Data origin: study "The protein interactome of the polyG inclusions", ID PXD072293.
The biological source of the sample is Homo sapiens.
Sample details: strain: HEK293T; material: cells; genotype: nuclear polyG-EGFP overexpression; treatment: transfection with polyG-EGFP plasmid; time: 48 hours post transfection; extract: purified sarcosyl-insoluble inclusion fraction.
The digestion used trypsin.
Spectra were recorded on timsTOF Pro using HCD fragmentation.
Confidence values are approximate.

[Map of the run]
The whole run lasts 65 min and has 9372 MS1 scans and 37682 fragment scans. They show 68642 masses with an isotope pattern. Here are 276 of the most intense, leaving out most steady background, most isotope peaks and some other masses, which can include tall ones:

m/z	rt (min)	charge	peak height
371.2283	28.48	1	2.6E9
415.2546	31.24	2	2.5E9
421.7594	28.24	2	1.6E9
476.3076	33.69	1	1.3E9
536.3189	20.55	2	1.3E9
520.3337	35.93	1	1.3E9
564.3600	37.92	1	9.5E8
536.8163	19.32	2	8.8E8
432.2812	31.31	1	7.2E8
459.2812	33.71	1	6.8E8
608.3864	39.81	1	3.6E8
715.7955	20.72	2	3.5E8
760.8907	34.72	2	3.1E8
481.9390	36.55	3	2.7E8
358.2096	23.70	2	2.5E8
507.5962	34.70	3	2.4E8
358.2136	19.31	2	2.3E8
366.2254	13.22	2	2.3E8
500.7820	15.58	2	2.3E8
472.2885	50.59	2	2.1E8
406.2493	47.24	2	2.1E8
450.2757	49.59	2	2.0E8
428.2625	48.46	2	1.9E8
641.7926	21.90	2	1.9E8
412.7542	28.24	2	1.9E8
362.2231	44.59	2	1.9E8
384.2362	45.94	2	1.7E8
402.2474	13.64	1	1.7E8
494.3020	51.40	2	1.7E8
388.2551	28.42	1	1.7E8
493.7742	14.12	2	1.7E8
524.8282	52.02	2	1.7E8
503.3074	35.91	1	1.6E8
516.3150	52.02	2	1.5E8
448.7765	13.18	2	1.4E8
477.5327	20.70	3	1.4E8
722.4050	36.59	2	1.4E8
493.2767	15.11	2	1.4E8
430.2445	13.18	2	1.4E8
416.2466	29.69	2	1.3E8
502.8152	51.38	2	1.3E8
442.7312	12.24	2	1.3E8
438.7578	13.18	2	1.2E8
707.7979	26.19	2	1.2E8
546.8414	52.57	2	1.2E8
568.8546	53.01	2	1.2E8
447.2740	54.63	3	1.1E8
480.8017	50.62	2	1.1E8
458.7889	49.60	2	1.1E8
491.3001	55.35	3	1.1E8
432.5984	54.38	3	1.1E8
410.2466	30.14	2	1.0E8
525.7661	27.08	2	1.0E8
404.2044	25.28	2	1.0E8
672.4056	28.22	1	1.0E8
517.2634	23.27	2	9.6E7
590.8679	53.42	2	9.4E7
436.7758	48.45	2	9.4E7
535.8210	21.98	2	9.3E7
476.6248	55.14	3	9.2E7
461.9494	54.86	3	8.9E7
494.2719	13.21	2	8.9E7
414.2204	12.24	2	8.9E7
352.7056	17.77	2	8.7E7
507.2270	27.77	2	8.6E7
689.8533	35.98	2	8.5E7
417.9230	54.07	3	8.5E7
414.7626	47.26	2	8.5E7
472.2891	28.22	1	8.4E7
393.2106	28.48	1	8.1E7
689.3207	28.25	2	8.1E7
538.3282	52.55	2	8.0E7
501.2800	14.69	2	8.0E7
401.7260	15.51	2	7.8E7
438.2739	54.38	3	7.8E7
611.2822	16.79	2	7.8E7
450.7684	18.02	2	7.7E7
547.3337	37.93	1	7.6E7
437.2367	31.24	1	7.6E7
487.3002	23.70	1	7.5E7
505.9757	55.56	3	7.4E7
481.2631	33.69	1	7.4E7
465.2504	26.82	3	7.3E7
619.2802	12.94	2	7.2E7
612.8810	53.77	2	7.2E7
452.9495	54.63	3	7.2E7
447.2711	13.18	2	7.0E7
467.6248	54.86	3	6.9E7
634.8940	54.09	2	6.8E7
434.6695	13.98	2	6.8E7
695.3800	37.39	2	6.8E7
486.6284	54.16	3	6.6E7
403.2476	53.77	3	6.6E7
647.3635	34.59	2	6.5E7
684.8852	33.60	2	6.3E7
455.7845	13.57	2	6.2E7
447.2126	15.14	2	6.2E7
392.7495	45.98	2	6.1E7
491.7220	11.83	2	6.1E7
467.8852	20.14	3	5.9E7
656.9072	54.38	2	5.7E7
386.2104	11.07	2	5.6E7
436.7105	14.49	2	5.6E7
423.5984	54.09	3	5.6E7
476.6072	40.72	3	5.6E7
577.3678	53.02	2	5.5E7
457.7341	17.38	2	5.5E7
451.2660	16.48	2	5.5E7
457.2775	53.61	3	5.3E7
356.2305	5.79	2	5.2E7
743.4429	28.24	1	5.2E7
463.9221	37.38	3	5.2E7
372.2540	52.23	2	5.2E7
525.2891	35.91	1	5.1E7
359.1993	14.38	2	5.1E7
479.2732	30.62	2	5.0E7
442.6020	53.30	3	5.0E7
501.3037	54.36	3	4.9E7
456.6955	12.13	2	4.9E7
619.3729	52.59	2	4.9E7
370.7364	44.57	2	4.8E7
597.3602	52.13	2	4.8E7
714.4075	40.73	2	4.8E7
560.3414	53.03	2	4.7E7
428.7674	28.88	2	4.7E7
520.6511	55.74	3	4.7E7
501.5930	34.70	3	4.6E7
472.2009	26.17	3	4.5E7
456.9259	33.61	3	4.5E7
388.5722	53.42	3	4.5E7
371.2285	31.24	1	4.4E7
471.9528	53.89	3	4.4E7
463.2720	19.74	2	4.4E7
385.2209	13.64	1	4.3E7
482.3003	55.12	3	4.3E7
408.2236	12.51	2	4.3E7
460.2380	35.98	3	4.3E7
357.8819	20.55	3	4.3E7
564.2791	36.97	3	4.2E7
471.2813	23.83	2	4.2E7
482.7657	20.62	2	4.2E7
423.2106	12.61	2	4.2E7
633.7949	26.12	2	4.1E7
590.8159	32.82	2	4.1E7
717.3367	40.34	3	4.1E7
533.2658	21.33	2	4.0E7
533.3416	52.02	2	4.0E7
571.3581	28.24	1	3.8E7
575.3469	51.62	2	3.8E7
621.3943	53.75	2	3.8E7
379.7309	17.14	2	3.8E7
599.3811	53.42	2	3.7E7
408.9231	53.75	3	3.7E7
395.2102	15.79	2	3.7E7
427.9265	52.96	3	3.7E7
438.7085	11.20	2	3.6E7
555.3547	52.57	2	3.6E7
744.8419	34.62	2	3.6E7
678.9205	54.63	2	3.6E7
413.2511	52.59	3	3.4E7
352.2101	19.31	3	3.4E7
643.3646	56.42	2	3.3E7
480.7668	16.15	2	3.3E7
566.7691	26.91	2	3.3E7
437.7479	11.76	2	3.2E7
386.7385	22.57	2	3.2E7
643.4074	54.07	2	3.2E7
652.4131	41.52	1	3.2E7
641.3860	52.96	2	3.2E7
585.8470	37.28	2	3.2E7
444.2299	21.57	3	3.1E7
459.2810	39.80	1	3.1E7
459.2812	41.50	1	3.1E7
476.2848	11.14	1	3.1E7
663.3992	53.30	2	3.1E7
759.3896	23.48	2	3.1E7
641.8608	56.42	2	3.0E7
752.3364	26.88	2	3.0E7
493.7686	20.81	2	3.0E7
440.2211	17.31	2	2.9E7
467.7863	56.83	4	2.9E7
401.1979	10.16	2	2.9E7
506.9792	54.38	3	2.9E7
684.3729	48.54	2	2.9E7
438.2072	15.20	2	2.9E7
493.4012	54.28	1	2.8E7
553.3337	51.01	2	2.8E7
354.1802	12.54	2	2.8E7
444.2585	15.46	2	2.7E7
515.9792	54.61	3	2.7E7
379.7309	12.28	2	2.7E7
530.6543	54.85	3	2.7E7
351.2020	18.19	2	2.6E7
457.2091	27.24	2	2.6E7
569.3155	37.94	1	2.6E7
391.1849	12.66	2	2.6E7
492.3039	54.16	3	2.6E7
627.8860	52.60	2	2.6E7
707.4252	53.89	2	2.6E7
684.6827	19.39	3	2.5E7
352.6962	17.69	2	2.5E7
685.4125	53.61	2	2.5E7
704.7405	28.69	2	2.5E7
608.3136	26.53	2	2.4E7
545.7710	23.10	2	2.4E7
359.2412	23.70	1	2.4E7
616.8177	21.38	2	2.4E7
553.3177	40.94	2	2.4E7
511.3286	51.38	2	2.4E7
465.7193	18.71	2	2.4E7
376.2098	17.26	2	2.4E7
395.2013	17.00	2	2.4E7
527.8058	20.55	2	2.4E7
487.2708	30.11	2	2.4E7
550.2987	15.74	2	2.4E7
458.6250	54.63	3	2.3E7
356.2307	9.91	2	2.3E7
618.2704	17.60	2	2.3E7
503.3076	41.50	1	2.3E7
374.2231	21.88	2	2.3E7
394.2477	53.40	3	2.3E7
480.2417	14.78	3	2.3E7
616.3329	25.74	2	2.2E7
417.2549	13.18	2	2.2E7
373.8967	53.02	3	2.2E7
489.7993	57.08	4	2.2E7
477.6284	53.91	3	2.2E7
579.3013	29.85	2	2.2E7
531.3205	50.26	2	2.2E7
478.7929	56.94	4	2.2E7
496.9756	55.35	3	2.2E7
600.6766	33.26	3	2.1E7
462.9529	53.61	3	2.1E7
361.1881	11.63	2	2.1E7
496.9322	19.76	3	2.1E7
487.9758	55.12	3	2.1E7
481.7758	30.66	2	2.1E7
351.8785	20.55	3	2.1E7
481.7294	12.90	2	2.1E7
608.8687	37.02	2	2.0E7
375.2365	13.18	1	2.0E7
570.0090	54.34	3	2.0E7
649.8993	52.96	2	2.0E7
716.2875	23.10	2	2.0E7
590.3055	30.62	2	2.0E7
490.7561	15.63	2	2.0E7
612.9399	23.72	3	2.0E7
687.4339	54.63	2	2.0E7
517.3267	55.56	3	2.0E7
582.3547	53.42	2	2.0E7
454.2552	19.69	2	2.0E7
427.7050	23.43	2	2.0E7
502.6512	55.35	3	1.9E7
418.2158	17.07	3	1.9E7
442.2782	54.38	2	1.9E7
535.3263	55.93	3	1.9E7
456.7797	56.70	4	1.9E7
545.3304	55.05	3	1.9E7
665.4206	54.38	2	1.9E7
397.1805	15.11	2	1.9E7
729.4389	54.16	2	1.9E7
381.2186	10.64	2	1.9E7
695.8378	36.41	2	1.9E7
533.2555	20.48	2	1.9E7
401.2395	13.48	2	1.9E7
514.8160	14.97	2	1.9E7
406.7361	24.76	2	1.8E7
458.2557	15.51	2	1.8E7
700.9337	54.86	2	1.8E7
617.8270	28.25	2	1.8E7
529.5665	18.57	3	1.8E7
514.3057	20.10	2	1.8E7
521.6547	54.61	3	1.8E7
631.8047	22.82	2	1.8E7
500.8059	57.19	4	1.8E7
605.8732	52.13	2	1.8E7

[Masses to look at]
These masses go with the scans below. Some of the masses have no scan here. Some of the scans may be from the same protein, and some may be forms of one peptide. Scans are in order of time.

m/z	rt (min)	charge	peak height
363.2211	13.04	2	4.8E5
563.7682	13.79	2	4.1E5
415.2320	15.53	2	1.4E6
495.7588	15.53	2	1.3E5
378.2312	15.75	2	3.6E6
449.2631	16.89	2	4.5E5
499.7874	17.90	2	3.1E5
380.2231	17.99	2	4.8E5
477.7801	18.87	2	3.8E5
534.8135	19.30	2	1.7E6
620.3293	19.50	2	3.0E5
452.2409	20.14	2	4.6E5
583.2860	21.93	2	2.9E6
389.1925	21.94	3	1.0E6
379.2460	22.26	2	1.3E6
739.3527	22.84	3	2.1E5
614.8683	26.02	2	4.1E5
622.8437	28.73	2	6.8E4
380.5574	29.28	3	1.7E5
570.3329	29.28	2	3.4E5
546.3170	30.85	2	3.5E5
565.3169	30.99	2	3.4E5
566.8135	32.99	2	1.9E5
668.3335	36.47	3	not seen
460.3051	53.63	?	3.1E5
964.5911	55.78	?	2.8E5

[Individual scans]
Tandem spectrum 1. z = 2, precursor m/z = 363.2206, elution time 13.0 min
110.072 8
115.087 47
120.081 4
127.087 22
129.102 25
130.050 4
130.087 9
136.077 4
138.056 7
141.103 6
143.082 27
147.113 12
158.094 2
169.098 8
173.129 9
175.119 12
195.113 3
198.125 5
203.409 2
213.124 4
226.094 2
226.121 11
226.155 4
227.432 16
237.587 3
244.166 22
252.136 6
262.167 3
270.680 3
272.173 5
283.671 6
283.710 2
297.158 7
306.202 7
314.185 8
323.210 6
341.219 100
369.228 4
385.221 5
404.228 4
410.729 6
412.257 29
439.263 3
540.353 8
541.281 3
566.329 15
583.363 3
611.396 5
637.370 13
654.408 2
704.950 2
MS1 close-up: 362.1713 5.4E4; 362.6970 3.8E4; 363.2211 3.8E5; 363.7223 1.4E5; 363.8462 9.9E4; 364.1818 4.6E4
Fragment assignments: none made
Sequences that fit: unknown

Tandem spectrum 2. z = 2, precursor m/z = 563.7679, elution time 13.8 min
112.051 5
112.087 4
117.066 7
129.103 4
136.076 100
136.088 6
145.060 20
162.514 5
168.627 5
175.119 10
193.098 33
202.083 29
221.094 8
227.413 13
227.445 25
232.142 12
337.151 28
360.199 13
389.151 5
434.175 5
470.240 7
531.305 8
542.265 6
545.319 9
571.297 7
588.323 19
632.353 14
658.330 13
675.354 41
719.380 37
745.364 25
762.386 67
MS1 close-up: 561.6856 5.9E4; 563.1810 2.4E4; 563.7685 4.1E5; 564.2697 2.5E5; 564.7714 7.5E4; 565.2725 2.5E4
Fragment assignments: {"y1": 175.119, "y2": 232.142, "y3": 360.199, "y4": 531.305, "y5": 588.323, "y6": 675.354, "y7": 762.386, "b2": 145.060, "b3": 202.083, "y5-NH3": 571.297, "y6-NH3": 658.330, "y7-NH3": 745.364, "a2": 117.066, "internal-GY-CO": 193.098, "internal-GY": 221.094, "immonium R-NH3": 112.087, "immonium Y": 136.076}
Sequences that fit:
  SGGYSSGK(carb)QGR - 90%

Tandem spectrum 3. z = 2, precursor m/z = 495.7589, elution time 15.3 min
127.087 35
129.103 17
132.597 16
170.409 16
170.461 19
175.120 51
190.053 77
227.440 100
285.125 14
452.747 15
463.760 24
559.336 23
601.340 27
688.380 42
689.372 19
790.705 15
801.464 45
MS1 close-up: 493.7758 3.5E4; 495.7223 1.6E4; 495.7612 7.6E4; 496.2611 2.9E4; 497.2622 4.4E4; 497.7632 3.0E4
Fragment assignments: {"y1": 175.120, "y4": 559.336, "y5": 688.380, "y6": 801.464, "b1": 190.053, "b2-H2O": 285.125, "parent-CH4SO 2+": 463.760}
Sequences that fit:
  (ac)-M(ox)IEQQKR - 98%

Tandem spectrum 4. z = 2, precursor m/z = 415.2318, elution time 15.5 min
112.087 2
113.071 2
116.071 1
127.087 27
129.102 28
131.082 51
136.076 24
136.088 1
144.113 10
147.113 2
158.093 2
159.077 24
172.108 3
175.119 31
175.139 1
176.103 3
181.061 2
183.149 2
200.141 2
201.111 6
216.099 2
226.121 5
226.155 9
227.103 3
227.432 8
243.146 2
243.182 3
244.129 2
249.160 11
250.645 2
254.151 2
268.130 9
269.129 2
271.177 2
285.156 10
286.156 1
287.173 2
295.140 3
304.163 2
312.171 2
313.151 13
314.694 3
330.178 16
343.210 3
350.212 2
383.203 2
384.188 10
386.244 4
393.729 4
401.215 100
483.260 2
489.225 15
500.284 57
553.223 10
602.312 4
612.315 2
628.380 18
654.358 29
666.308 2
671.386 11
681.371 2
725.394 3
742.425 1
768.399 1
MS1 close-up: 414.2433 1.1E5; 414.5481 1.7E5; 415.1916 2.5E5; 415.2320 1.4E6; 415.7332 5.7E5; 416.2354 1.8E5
Fragment assignments: {"y1": 175.119, "y2": 304.163, "y3": 401.215, "y4": 500.284, "y4 2+": 250.645, "y5": 671.386, "y6": 742.425, "b2": 159.077, "b3": 330.178, "y1-NH3": 158.093, "y3-H2O": 383.203, "y3-NH3": 384.188, "y4-NH3": 483.260, "y5-NH3": 654.358, "y6-NH3": 725.394, "b3-H2O": 312.171, "b3-NH3": 313.151, "a2": 131.082, "internal-PE": 227.103, "internal-AK(carb)": 243.146, "internal-K(carb)V-CO": 243.182, "internal-K(carb)V": 271.177, "immonium R-NH3": 112.087}
Sequences that fit:
  SAK(carb)VPER - 90%

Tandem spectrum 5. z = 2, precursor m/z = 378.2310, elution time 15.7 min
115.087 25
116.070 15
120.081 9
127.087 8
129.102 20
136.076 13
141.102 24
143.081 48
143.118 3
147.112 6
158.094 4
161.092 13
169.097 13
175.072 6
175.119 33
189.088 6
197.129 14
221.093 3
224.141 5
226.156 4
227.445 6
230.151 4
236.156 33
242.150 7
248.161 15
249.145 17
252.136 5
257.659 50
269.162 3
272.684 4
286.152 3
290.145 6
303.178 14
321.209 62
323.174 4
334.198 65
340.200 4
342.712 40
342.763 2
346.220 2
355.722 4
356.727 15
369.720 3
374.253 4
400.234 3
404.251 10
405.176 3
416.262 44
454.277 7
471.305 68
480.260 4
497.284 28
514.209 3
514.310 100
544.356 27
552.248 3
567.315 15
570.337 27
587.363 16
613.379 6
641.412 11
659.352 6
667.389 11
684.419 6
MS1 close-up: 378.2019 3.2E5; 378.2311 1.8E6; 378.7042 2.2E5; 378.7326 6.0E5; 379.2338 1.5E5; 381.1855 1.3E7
Fragment assignments: {"y1": 175.119, "y2": 346.220, "y4": 514.310, "y4 2+": 257.659, "y5": 613.379, "y6": 684.419, "y6 2+": 342.712, "b2": 143.081, "b3": 242.150, "y1-NH3": 158.094, "y3-NH3": 400.234, "y4-NH3": 497.284, "y4-NH3 2+": 249.145, "y6-NH3": 667.389, "y6-NH3 2+": 334.198, "b3-H2O": 224.141, "a2": 115.087, "parent-NH3 2+": 369.720, "internal-PA-CO": 141.102, "internal-PA": 169.097, "internal-VP": 197.129, "internal-PAK(carb)": 340.200}
Sequences that fit:
  AAVPAK(carb)R - 80%
  something else - 20%

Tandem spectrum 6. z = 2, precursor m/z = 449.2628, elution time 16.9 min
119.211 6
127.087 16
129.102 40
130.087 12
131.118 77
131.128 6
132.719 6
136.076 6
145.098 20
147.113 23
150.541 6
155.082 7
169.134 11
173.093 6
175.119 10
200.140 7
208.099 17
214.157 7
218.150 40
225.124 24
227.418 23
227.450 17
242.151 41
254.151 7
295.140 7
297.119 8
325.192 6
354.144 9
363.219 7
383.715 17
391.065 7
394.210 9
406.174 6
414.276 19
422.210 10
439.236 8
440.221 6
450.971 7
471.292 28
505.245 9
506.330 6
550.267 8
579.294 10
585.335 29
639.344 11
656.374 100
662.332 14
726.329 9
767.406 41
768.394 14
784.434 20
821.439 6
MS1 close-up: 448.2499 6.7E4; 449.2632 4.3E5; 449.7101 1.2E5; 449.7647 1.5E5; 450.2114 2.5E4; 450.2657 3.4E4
Fragment assignments: {"y1": 147.113, "y2": 218.150, "y4": 414.276, "y5": 471.292, "y6": 585.335, "y7": 656.374, "y8": 784.434, "b2": 242.151, "y1-H2O": 129.102, "y1-NH3": 130.087, "y2-H2O": 200.140, "y7-NH3": 639.344, "y8-NH3": 767.406, "b2-NH3": 225.124, "a2": 214.157, "internal-GP-CO": 127.087, "internal-GP": 155.082, "internal-GPV": 254.151}
Sequences that fit:
  LQANGPVAK - 99%

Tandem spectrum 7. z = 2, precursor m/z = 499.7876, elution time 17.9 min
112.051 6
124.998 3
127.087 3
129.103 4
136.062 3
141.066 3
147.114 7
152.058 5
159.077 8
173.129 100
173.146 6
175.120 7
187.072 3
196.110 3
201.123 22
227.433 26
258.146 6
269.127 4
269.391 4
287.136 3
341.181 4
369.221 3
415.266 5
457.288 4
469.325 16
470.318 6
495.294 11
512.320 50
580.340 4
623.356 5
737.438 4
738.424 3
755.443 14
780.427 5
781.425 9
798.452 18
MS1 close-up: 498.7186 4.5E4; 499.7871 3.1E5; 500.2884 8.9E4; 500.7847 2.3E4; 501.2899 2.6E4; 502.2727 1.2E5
Fragment assignments: {"y1": 147.114, "y3": 415.266, "y4": 512.320, "y7": 798.452, "b2": 201.123, "b3": 258.146, "y1-H2O": 129.103, "y4-NH3": 495.294, "y5-NH3": 623.356, "y7-H2O": 780.427, "y7-NH3": 781.425, "b4-H2O": 341.181, "a2": 173.129, "internal-GT-H2O": 141.066, "internal-GT": 159.077, "internal-GTQ-H2O": 269.127, "internal-GTQ": 287.136}
Sequences that fit:
  SLGTQPPK(carb)K - 85%
  something else - 15%

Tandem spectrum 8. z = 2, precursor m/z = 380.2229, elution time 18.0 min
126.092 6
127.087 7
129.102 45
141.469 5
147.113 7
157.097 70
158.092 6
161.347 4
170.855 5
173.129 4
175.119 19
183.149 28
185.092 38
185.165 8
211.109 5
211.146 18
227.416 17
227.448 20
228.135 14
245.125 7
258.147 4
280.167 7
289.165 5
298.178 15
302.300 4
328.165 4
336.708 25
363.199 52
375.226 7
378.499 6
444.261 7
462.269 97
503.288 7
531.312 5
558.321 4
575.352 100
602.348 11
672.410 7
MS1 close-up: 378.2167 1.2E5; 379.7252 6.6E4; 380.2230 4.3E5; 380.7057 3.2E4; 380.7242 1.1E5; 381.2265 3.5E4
Fragment assignments: {"y1": 175.119, "y3": 363.199, "y4": 462.269, "y5": 575.352, "y6": 672.410, "y6 2+": 336.708, "b2": 185.092, "b3": 298.178, "y1-NH3": 158.092, "y2-NH3": 245.125, "y4-H2O": 444.261, "y5-NH3": 558.321, "b3-H2O": 280.167, "a2": 157.097, "internal-PL-CO": 183.149, "internal-PL": 211.146}
Sequences that fit:
  SPLVTSR - 98%

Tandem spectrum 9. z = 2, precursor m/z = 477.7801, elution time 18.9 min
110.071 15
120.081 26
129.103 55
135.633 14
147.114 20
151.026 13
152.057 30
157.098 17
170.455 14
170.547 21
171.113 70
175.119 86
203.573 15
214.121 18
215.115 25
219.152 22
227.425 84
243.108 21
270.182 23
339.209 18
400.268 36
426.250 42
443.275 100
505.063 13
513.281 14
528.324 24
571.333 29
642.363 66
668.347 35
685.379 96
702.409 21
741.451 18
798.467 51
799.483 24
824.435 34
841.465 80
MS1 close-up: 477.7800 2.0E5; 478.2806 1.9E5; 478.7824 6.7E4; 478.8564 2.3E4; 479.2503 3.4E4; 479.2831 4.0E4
Fragment assignments: {"y1": 175.119, "y3": 443.275, "y4": 571.333, "y5": 685.379, "y7": 841.465, "b2": 171.113, "b3": 270.182, "y3-NH3": 426.250, "y5-NH3": 668.347, "y7-NH3": 824.435, "internal-GV-CO": 129.103, "internal-GV": 157.098, "internal-VN": 214.121, "internal-NQ-CO": 215.115, "internal-NQ": 243.108}
Sequences that fit:
  IGVNQPK(carb)R - 90%

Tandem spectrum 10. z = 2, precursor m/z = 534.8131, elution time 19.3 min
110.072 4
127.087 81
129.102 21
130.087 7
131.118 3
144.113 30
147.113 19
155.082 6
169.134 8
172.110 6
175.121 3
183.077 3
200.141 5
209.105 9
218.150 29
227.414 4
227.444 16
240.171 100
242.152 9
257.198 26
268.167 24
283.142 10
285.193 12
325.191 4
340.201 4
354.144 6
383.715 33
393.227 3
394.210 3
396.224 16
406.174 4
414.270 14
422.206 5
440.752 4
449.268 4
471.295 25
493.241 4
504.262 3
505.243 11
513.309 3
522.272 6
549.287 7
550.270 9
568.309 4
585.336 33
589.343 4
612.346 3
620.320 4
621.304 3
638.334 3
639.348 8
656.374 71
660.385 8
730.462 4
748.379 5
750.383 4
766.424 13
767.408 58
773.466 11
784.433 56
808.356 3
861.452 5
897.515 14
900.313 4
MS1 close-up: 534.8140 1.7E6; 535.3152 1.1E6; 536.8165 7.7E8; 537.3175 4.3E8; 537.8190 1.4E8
Against scan 6, this peptide measures about 171.10 Da heavier. Recurring here: that scan's y1, y2, y4, y5, y6, y7 and y8.
Fragment assignments: {"y1": 147.113, "y2": 218.150, "y4": 414.270, "y5": 471.295, "y6": 585.336, "y7": 656.374, "y8": 784.433, "y9": 897.515, "b2": 285.193, "y1-H2O": 129.102, "y1-NH3": 130.087, "y2-H2O": 200.141, "y6-NH3": 568.309, "y7-NH3": 639.348, "y8-NH3": 767.408, "y9-NH3 2+": 440.752, "b2-NH3": 268.167, "b3-NH3": 396.224, "a1": 144.113, "a2": 257.198, "internal-GP-CO": 127.087, "internal-GP": 155.082, "internal-LQ": 242.152}
Sequences that fit:
  K(carb)LQANGPVAK - 90%

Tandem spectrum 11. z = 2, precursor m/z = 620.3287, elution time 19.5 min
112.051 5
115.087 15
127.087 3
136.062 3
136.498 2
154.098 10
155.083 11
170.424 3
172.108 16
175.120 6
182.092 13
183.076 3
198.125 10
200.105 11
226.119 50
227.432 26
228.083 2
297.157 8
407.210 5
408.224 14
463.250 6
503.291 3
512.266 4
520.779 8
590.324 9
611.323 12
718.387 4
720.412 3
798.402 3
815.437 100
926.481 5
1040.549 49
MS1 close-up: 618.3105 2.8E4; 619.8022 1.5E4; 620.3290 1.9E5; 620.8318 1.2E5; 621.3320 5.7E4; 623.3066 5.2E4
Fragment assignments: {"y1": 175.120, "y4": 503.291, "y5": 590.324, "y6": 718.387, "y7": 815.437, "y7 2+": 408.224, "y9": 1040.549, "y9 2+": 520.779, "b2": 200.105, "b3": 297.157, "y7-NH3": 798.402, "y8-NH3": 926.481, "y8-H2O 2+": 463.250, "y9-NH3 2+": 512.266, "b2-H2O": 182.092, "b2-NH3": 183.076, "b4-H2O": 407.210, "a2": 172.108, "parent-H2O 2+": 611.323, "internal-PQ-CO": 198.125, "internal-PQ": 226.119}
Sequences that fit:
  QAPQPQSSLQR - 99%

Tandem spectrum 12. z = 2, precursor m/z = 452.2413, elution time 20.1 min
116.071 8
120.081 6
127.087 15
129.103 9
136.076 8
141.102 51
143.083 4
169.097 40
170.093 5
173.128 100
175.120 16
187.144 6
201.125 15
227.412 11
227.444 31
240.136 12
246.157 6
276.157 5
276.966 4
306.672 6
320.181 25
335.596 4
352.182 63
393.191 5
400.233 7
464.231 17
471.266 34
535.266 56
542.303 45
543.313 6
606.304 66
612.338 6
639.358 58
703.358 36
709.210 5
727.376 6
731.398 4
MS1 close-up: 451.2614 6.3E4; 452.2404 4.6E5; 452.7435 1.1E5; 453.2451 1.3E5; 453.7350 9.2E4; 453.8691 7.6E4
Fragment assignments: {"y1": 175.120, "y2": 246.157, "y3": 393.191, "y4": 464.231, "y5": 535.266, "y6": 606.304, "y7": 703.358, "y7 2+": 352.182, "b2": 201.125, "y4-CH4SO": 400.233, "y5-CH4SO": 471.266, "y6-CH4SO": 542.303, "y7-CH4SO": 639.358, "y7-CH4SO 2+": 320.181, "a2": 173.128, "internal-PA-CO": 141.102, "internal-AA": 143.083, "internal-PA": 169.097, "internal-PAA": 240.136}
Sequences that fit:
  SLPAAAM(ox)AR - 99%

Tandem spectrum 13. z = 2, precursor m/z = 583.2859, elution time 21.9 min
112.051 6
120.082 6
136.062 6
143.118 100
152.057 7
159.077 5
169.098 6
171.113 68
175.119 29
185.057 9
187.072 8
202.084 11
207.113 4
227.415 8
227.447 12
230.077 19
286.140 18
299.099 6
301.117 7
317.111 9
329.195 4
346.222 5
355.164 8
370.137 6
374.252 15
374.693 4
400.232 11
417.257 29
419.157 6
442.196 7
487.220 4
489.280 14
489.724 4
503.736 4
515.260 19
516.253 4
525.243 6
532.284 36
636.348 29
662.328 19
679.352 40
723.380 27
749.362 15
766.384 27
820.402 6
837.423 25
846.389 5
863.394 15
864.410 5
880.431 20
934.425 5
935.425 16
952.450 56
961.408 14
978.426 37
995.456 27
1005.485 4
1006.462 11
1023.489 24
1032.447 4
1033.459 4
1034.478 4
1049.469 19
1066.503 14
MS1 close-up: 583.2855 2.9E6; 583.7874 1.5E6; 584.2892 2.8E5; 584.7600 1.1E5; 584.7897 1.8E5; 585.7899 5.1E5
Fragment assignments: {"y1": 175.119, "y2": 346.222, "y3": 417.257, "y4": 532.284, "y5": 679.352, "y6": 766.384, "y7": 880.431, "y8": 995.456, "b2": 171.113, "b3": 286.140, "b5": 487.220, "y2-NH3": 329.195, "y3-NH3": 400.232, "y4-NH3": 515.260, "y5-NH3": 662.328, "y6-NH3": 749.362, "y6-H2O 2+": 374.693, "y7-NH3": 863.394, "y8-NH3": 978.426, "y9-NH3": 1049.469, "a2": 143.118, "internal-AD-CO": 159.077, "internal-AD": 187.072, "internal-NS": 202.084, "internal-DN": 230.077, "internal-DNS-H2O": 299.099, "internal-DNS": 317.111, "immonium F": 120.082}
Sequences that fit:
  VADNSFDAK(carb)R - 90%

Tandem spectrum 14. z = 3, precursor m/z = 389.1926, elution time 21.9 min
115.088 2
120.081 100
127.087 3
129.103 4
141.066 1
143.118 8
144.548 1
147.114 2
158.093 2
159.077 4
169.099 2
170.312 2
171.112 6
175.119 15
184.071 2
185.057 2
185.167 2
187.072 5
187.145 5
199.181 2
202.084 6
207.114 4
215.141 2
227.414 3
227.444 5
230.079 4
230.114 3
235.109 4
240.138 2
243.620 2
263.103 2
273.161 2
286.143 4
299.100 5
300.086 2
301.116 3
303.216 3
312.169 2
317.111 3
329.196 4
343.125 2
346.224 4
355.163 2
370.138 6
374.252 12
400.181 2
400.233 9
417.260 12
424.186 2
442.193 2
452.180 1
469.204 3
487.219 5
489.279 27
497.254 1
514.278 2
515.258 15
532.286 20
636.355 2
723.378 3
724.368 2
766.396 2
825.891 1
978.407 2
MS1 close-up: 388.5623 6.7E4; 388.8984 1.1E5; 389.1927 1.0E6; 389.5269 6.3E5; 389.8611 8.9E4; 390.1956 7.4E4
The same neutral mass as scan 13, at another charge and at about the same time. Shared peaks include scan 13's b2, b3, b5, y1, y2, y3, y4 and y6.
Fragment assignments: {"y1": 175.119, "y2": 346.224, "y3": 417.260, "y4": 532.286, "y6": 766.396, "b2": 171.112, "b3": 286.143, "b4": 400.181, "b5": 487.219, "y1-NH3": 158.093, "y2-NH3": 329.196, "y3-NH3": 400.233, "y4-H2O": 514.278, "y4-NH3": 515.258, "b5-H2O": 469.204, "a2": 143.118, "internal-AD-CO": 159.077, "internal-NS-H2O": 184.071, "internal-AD": 187.072, "internal-NS": 202.084, "internal-SF-CO": 207.114, "internal-DN": 230.079, "internal-SF": 235.109, "internal-FD": 263.103, "internal-DNS-H2O": 299.100, "internal-ADN": 301.116, "internal-DNS": 317.111, "immonium F": 120.081}
Sequences that fit:
  VADNSFDAK(carb)R - 90%

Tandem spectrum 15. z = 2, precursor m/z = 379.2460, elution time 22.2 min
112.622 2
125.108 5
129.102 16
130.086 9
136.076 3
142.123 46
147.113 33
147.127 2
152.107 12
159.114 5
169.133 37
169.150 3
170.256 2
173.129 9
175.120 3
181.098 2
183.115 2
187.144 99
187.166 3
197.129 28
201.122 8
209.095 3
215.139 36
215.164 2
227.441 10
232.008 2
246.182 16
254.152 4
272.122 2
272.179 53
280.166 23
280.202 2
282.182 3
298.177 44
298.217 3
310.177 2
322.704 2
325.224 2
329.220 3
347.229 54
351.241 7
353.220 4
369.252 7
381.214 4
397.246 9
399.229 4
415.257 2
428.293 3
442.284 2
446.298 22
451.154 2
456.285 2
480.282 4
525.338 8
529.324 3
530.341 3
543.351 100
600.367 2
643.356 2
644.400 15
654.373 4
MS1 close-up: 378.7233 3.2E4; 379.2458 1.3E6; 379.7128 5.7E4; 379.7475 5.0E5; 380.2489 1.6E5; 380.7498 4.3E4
Fragment assignments: {"y1": 147.113, "y2": 246.182, "y3": 347.229, "y4": 446.298, "y5": 543.351, "y5 2+": 272.179, "y6": 644.400, "y6 2+": 322.704, "b2": 215.139, "y1-H2O": 129.102, "y1-NH3": 130.086, "y3-H2O": 329.220, "y5-H2O": 525.338, "b2-H2O": 197.129, "a2": 187.144, "internal-VT-CO": 173.129, "internal-VT-H2O": 183.115, "internal-VT": 201.122, "internal-TPV-H2O": 280.166, "internal-TPV": 298.177, "internal-PVTV": 397.246}
Sequences that fit:
  ITPVTVK - 99%

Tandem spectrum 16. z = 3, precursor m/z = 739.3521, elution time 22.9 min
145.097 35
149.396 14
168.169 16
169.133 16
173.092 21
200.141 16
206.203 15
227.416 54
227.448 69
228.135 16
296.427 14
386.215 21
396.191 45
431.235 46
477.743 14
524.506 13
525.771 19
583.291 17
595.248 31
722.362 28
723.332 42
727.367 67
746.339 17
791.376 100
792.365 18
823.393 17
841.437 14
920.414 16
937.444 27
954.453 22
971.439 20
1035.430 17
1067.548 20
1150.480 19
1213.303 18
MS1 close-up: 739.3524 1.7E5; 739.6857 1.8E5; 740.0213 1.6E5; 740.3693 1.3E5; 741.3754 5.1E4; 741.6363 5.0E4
Fragment assignments: none made
Sequences that fit: unidentified

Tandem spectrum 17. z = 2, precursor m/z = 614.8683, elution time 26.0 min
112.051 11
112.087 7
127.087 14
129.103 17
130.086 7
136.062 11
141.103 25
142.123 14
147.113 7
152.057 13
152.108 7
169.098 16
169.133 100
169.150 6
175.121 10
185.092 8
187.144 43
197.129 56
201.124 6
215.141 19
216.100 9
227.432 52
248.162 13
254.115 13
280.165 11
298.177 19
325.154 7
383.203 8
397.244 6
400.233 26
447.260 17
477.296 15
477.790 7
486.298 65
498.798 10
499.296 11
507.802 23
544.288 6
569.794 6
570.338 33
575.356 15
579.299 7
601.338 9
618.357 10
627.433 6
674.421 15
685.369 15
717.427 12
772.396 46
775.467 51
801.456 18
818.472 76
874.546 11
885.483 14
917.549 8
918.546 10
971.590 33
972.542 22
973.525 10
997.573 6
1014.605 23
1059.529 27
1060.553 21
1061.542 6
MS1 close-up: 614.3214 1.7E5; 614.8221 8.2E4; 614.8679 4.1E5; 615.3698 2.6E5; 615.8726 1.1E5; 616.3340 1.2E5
Compared with scan 15, the neutral mass is about 471.24 Da heavier. The peaks in common include that scan's b2 and y1. Shifted by that mass, divided by the ion's charge: that scan's y2 to 717.427 (y6 here), y3 to 818.472 (y7 here), y4 to 917.549 (y8 here), y5 to 1014.605 (y9 here), y5 2+ to 507.802 (y9 2+ here).
Fragment assignments: {"y1": 147.113, "y2": 248.162, "y4": 447.260, "y5": 618.357, "y6": 717.427, "y7": 818.472, "y8": 917.549, "y9": 1014.605, "y9 2+": 507.802, "b2": 215.141, "y1-H2O": 129.103, "y1-NH3": 130.086, "y5-NH3": 601.338, "y7-NH3": 801.456, "y9-NH3": 997.573, "y9-H2O 2+": 498.798, "y9-NH3 2+": 499.296, "b2-H2O": 197.129, "a2": 187.144, "internal-TPV-H2O": 280.165, "internal-TPV": 298.177, "internal-PVTV": 397.244}
Sequences that fit:
  ITPVTVK(carb)AQTK - 90%

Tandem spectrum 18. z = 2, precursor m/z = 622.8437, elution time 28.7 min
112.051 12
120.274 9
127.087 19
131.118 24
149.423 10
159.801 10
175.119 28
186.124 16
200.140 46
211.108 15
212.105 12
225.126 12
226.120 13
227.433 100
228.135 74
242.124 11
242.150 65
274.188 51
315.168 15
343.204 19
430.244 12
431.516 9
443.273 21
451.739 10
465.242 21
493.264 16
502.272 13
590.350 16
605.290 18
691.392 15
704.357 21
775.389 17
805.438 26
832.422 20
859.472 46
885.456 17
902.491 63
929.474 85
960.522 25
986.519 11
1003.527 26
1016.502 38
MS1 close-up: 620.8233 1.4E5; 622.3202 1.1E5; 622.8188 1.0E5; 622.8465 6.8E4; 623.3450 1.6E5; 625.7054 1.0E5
Fragment assignments: {"y1": 175.119, "y3": 443.273, "y4": 590.350, "y5": 691.392, "y6": 805.438, "y7": 902.491, "y7 2+": 451.739, "y8": 1003.527, "y8 2+": 502.272, "b2": 242.150, "b3": 343.204, "y7-NH3": 885.456, "y8-NH3": 986.519, "y8-H2O 2+": 493.264, "b2-NH3": 225.126}
Sequences that fit:
  LQTPNTFPK(carb)R - 90%

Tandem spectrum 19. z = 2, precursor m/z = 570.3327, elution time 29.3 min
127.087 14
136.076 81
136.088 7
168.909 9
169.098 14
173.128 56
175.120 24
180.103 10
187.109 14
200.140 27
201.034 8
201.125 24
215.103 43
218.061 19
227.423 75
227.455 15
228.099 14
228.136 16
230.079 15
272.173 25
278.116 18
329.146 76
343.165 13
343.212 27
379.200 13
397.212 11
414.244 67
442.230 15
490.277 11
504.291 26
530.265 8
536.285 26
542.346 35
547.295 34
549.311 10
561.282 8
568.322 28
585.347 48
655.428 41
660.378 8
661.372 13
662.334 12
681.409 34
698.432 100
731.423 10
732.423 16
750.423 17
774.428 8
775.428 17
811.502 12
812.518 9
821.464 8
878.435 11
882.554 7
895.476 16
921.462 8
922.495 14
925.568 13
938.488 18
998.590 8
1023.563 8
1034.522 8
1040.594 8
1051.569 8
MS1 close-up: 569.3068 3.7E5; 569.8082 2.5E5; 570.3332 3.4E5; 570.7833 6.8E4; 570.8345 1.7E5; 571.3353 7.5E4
Fragment assignments: {"y1": 175.120, "y2": 272.173, "y3": 343.212, "y4": 414.244, "y5": 585.347, "y6": 698.432, "y7": 811.502, "y8": 925.568, "y9": 1040.594, "b2": 215.103, "b3": 329.146, "b4": 442.230, "y4-NH3": 397.212, "y5-NH3": 568.322, "y6-NH3": 681.409, "y9-NH3": 1023.563, "a2": 187.109, "internal-DNI": 343.165}
Sequences that fit:
  VDNIIK(carb)AAPR - 90%

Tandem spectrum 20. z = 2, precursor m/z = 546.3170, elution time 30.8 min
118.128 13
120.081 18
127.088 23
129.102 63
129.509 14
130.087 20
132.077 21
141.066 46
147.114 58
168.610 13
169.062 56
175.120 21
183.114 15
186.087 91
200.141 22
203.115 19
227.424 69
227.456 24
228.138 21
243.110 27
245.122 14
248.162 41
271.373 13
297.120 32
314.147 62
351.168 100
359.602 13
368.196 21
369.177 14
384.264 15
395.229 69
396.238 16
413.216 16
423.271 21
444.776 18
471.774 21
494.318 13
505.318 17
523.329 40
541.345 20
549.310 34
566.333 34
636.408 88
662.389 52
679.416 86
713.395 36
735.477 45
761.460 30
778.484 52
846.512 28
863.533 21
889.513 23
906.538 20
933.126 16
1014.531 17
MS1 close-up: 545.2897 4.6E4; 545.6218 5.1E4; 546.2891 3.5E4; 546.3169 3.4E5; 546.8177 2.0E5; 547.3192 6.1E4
Fragment assignments: {"y1": 147.114, "y2": 248.162, "y3": 395.229, "y4": 566.333, "y5": 679.416, "y6": 778.484, "y7": 906.538, "b2": 186.087, "b3": 314.147, "b4": 413.216, "y1-H2O": 129.102, "y1-NH3": 130.087, "y4-NH3": 549.310, "y5-NH3": 662.389, "y6-NH3": 761.460, "y7-NH3": 889.513, "y7-H2O 2+": 444.776, "b2-NH3": 169.062, "b3-NH3": 297.120, "internal-NQ": 243.110, "internal-VLK(carb)": 384.264, "immonium F": 120.081}
Sequences that fit:
  ANQVLK(carb)FTK - 85%
  something else - 15%

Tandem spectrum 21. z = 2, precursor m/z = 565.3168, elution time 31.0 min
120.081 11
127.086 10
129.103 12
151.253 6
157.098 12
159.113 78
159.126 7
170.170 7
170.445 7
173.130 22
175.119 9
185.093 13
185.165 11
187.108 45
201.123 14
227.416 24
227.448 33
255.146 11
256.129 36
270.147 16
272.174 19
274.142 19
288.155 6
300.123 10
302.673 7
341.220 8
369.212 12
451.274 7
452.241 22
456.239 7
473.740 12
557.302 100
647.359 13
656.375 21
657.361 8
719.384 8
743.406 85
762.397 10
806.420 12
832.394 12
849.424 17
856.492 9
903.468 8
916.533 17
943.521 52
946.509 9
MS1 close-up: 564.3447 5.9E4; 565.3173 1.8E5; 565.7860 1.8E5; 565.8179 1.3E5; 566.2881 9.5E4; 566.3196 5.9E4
Fragment assignments: {"y1": 175.119, "y2": 272.174, "y5": 557.302, "y6": 656.375, "y7": 743.406, "y8": 856.492, "y9": 943.521, "b2": 187.108, "b3": 274.142, "y2-NH3": 255.146, "b3-H2O": 256.129, "b4-H2O": 369.212, "a2": 159.113, "internal-PS-CO": 157.098, "internal-SI-CO": 173.130, "internal-PS": 185.093, "internal-SI": 201.123, "internal-SIS-H2O": 270.147, "internal-SIS": 288.155}
Sequences that fit:
  SVSISVPSTPR - 99%

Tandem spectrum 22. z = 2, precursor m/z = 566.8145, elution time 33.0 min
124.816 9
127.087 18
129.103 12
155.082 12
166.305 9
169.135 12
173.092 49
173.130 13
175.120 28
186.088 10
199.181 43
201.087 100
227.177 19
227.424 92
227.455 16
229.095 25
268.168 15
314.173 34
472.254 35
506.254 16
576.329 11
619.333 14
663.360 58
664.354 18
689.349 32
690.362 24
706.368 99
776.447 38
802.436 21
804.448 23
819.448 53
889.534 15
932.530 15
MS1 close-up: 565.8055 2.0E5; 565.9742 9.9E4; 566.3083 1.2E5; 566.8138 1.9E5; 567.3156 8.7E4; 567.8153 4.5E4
Fragment assignments: {"y1": 175.120, "y3": 506.254, "y4": 619.333, "y5": 706.368, "y6": 819.448, "y7": 932.530, "b2": 201.087, "b3": 314.173, "y5-NH3": 689.349, "y6-NH3": 802.436, "a2": 173.092, "internal-II-CO": 199.181, "internal-II": 227.177}
Sequences that fit:
  AEIISLC(cam)K(carb)R - 90%

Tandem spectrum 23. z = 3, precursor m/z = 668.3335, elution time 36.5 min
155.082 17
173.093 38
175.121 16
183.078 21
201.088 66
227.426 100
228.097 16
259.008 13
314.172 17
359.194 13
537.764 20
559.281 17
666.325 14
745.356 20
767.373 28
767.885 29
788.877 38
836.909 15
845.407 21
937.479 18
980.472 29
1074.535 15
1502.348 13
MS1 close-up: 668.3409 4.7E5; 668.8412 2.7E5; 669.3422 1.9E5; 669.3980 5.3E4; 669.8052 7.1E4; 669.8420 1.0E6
Fragment assignments: {"y1": 175.121, "y8": 980.472, "y9 2+": 559.281, "y11 2+": 666.325, "y13 2+": 745.356, "y14 2+": 788.877, "y15 2+": 845.407, "y17 2+": 937.479, "b2": 201.088, "b3": 314.172, "y15-NH3 2+": 836.909, "b2-H2O": 183.078, "a2": 173.093, "internal-LSSA": 359.194}
Sequences that fit:
  EALLSSAVDHGSDEVK(carb)FR - 35%
  something else - 65%

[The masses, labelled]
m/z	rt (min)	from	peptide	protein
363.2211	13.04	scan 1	unlabelled	-
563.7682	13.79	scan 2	SGGYSSGK(carb)QGR	PDIA6
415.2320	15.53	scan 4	SAK(carb)VPER	NOLC1
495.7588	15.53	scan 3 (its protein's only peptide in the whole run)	(ac)-M(ox)IEQQKR	SNRNP40 (rests on one peptide)
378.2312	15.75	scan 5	AAVPAK(carb)R (uncertain)	NOLC1, if the peptide is right
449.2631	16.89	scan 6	LQANGPVAK	NOLC1
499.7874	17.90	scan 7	SLGTQPPK(carb)K	NOLC1
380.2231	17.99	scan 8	SPLVTSR	RITA1
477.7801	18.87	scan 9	IGVNQPK(carb)R	CCT2
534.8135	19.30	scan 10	K(carb)LQANGPVAK	NOLC1
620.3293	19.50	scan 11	QAPQPQSSLQR	GATAD2B
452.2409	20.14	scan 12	SLPAAAM(ox)AR	SF1 (or a close relative)
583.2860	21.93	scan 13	VADNSFDAK(carb)R	NOLC1
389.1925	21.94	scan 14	VADNSFDAK(carb)R	NOLC1
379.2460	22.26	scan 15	ITPVTVK	NOLC1
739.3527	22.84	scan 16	unlabelled	-
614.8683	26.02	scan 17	ITPVTVK(carb)AQTK	NOLC1
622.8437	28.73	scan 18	LQTPNTFPK(carb)R	NOLC1
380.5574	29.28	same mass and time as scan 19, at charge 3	VDNIIK(carb)AAPR	CCT2
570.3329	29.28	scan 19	VDNIIK(carb)AAPR	CCT2
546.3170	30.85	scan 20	ANQVLK(carb)FTK	NOLC1
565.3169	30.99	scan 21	SVSISVPSTPR	RITA1
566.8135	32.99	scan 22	AEIISLC(cam)K(carb)R	SRRT
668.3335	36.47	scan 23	EALLSSAVDHGSDEVK(carb)FR (only a guess)	CCT2, if the peptide is right
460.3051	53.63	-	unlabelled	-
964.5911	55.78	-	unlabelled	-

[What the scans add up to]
- Scans 4, 6, 7, 10, 13, 14, 15, 17, 18 and 20: 9 peptides of Nucleolar and coiled-body phosphoprotein 1 (NOLC1, Q14978). These scans cover residues 60-76, 187-197, 303-311, 605-614, 639-648 and 658-666 of its 699 residues. Scan 5 may belong here too.
- Scans 8 and 21: 2 peptides of RBPJ-interacting and tubulin-associated protein 1 (RITA1, Q96K30). These scans cover residues 237-243 and 246-256 of its 269 residues.
- Scans 9 and 19: 2 peptides of T-complex protein 1 subunit beta (CCT2, P78371). These scans cover residues 224-231 and 517-526 of its 535 residues. Scan 23 may belong here too.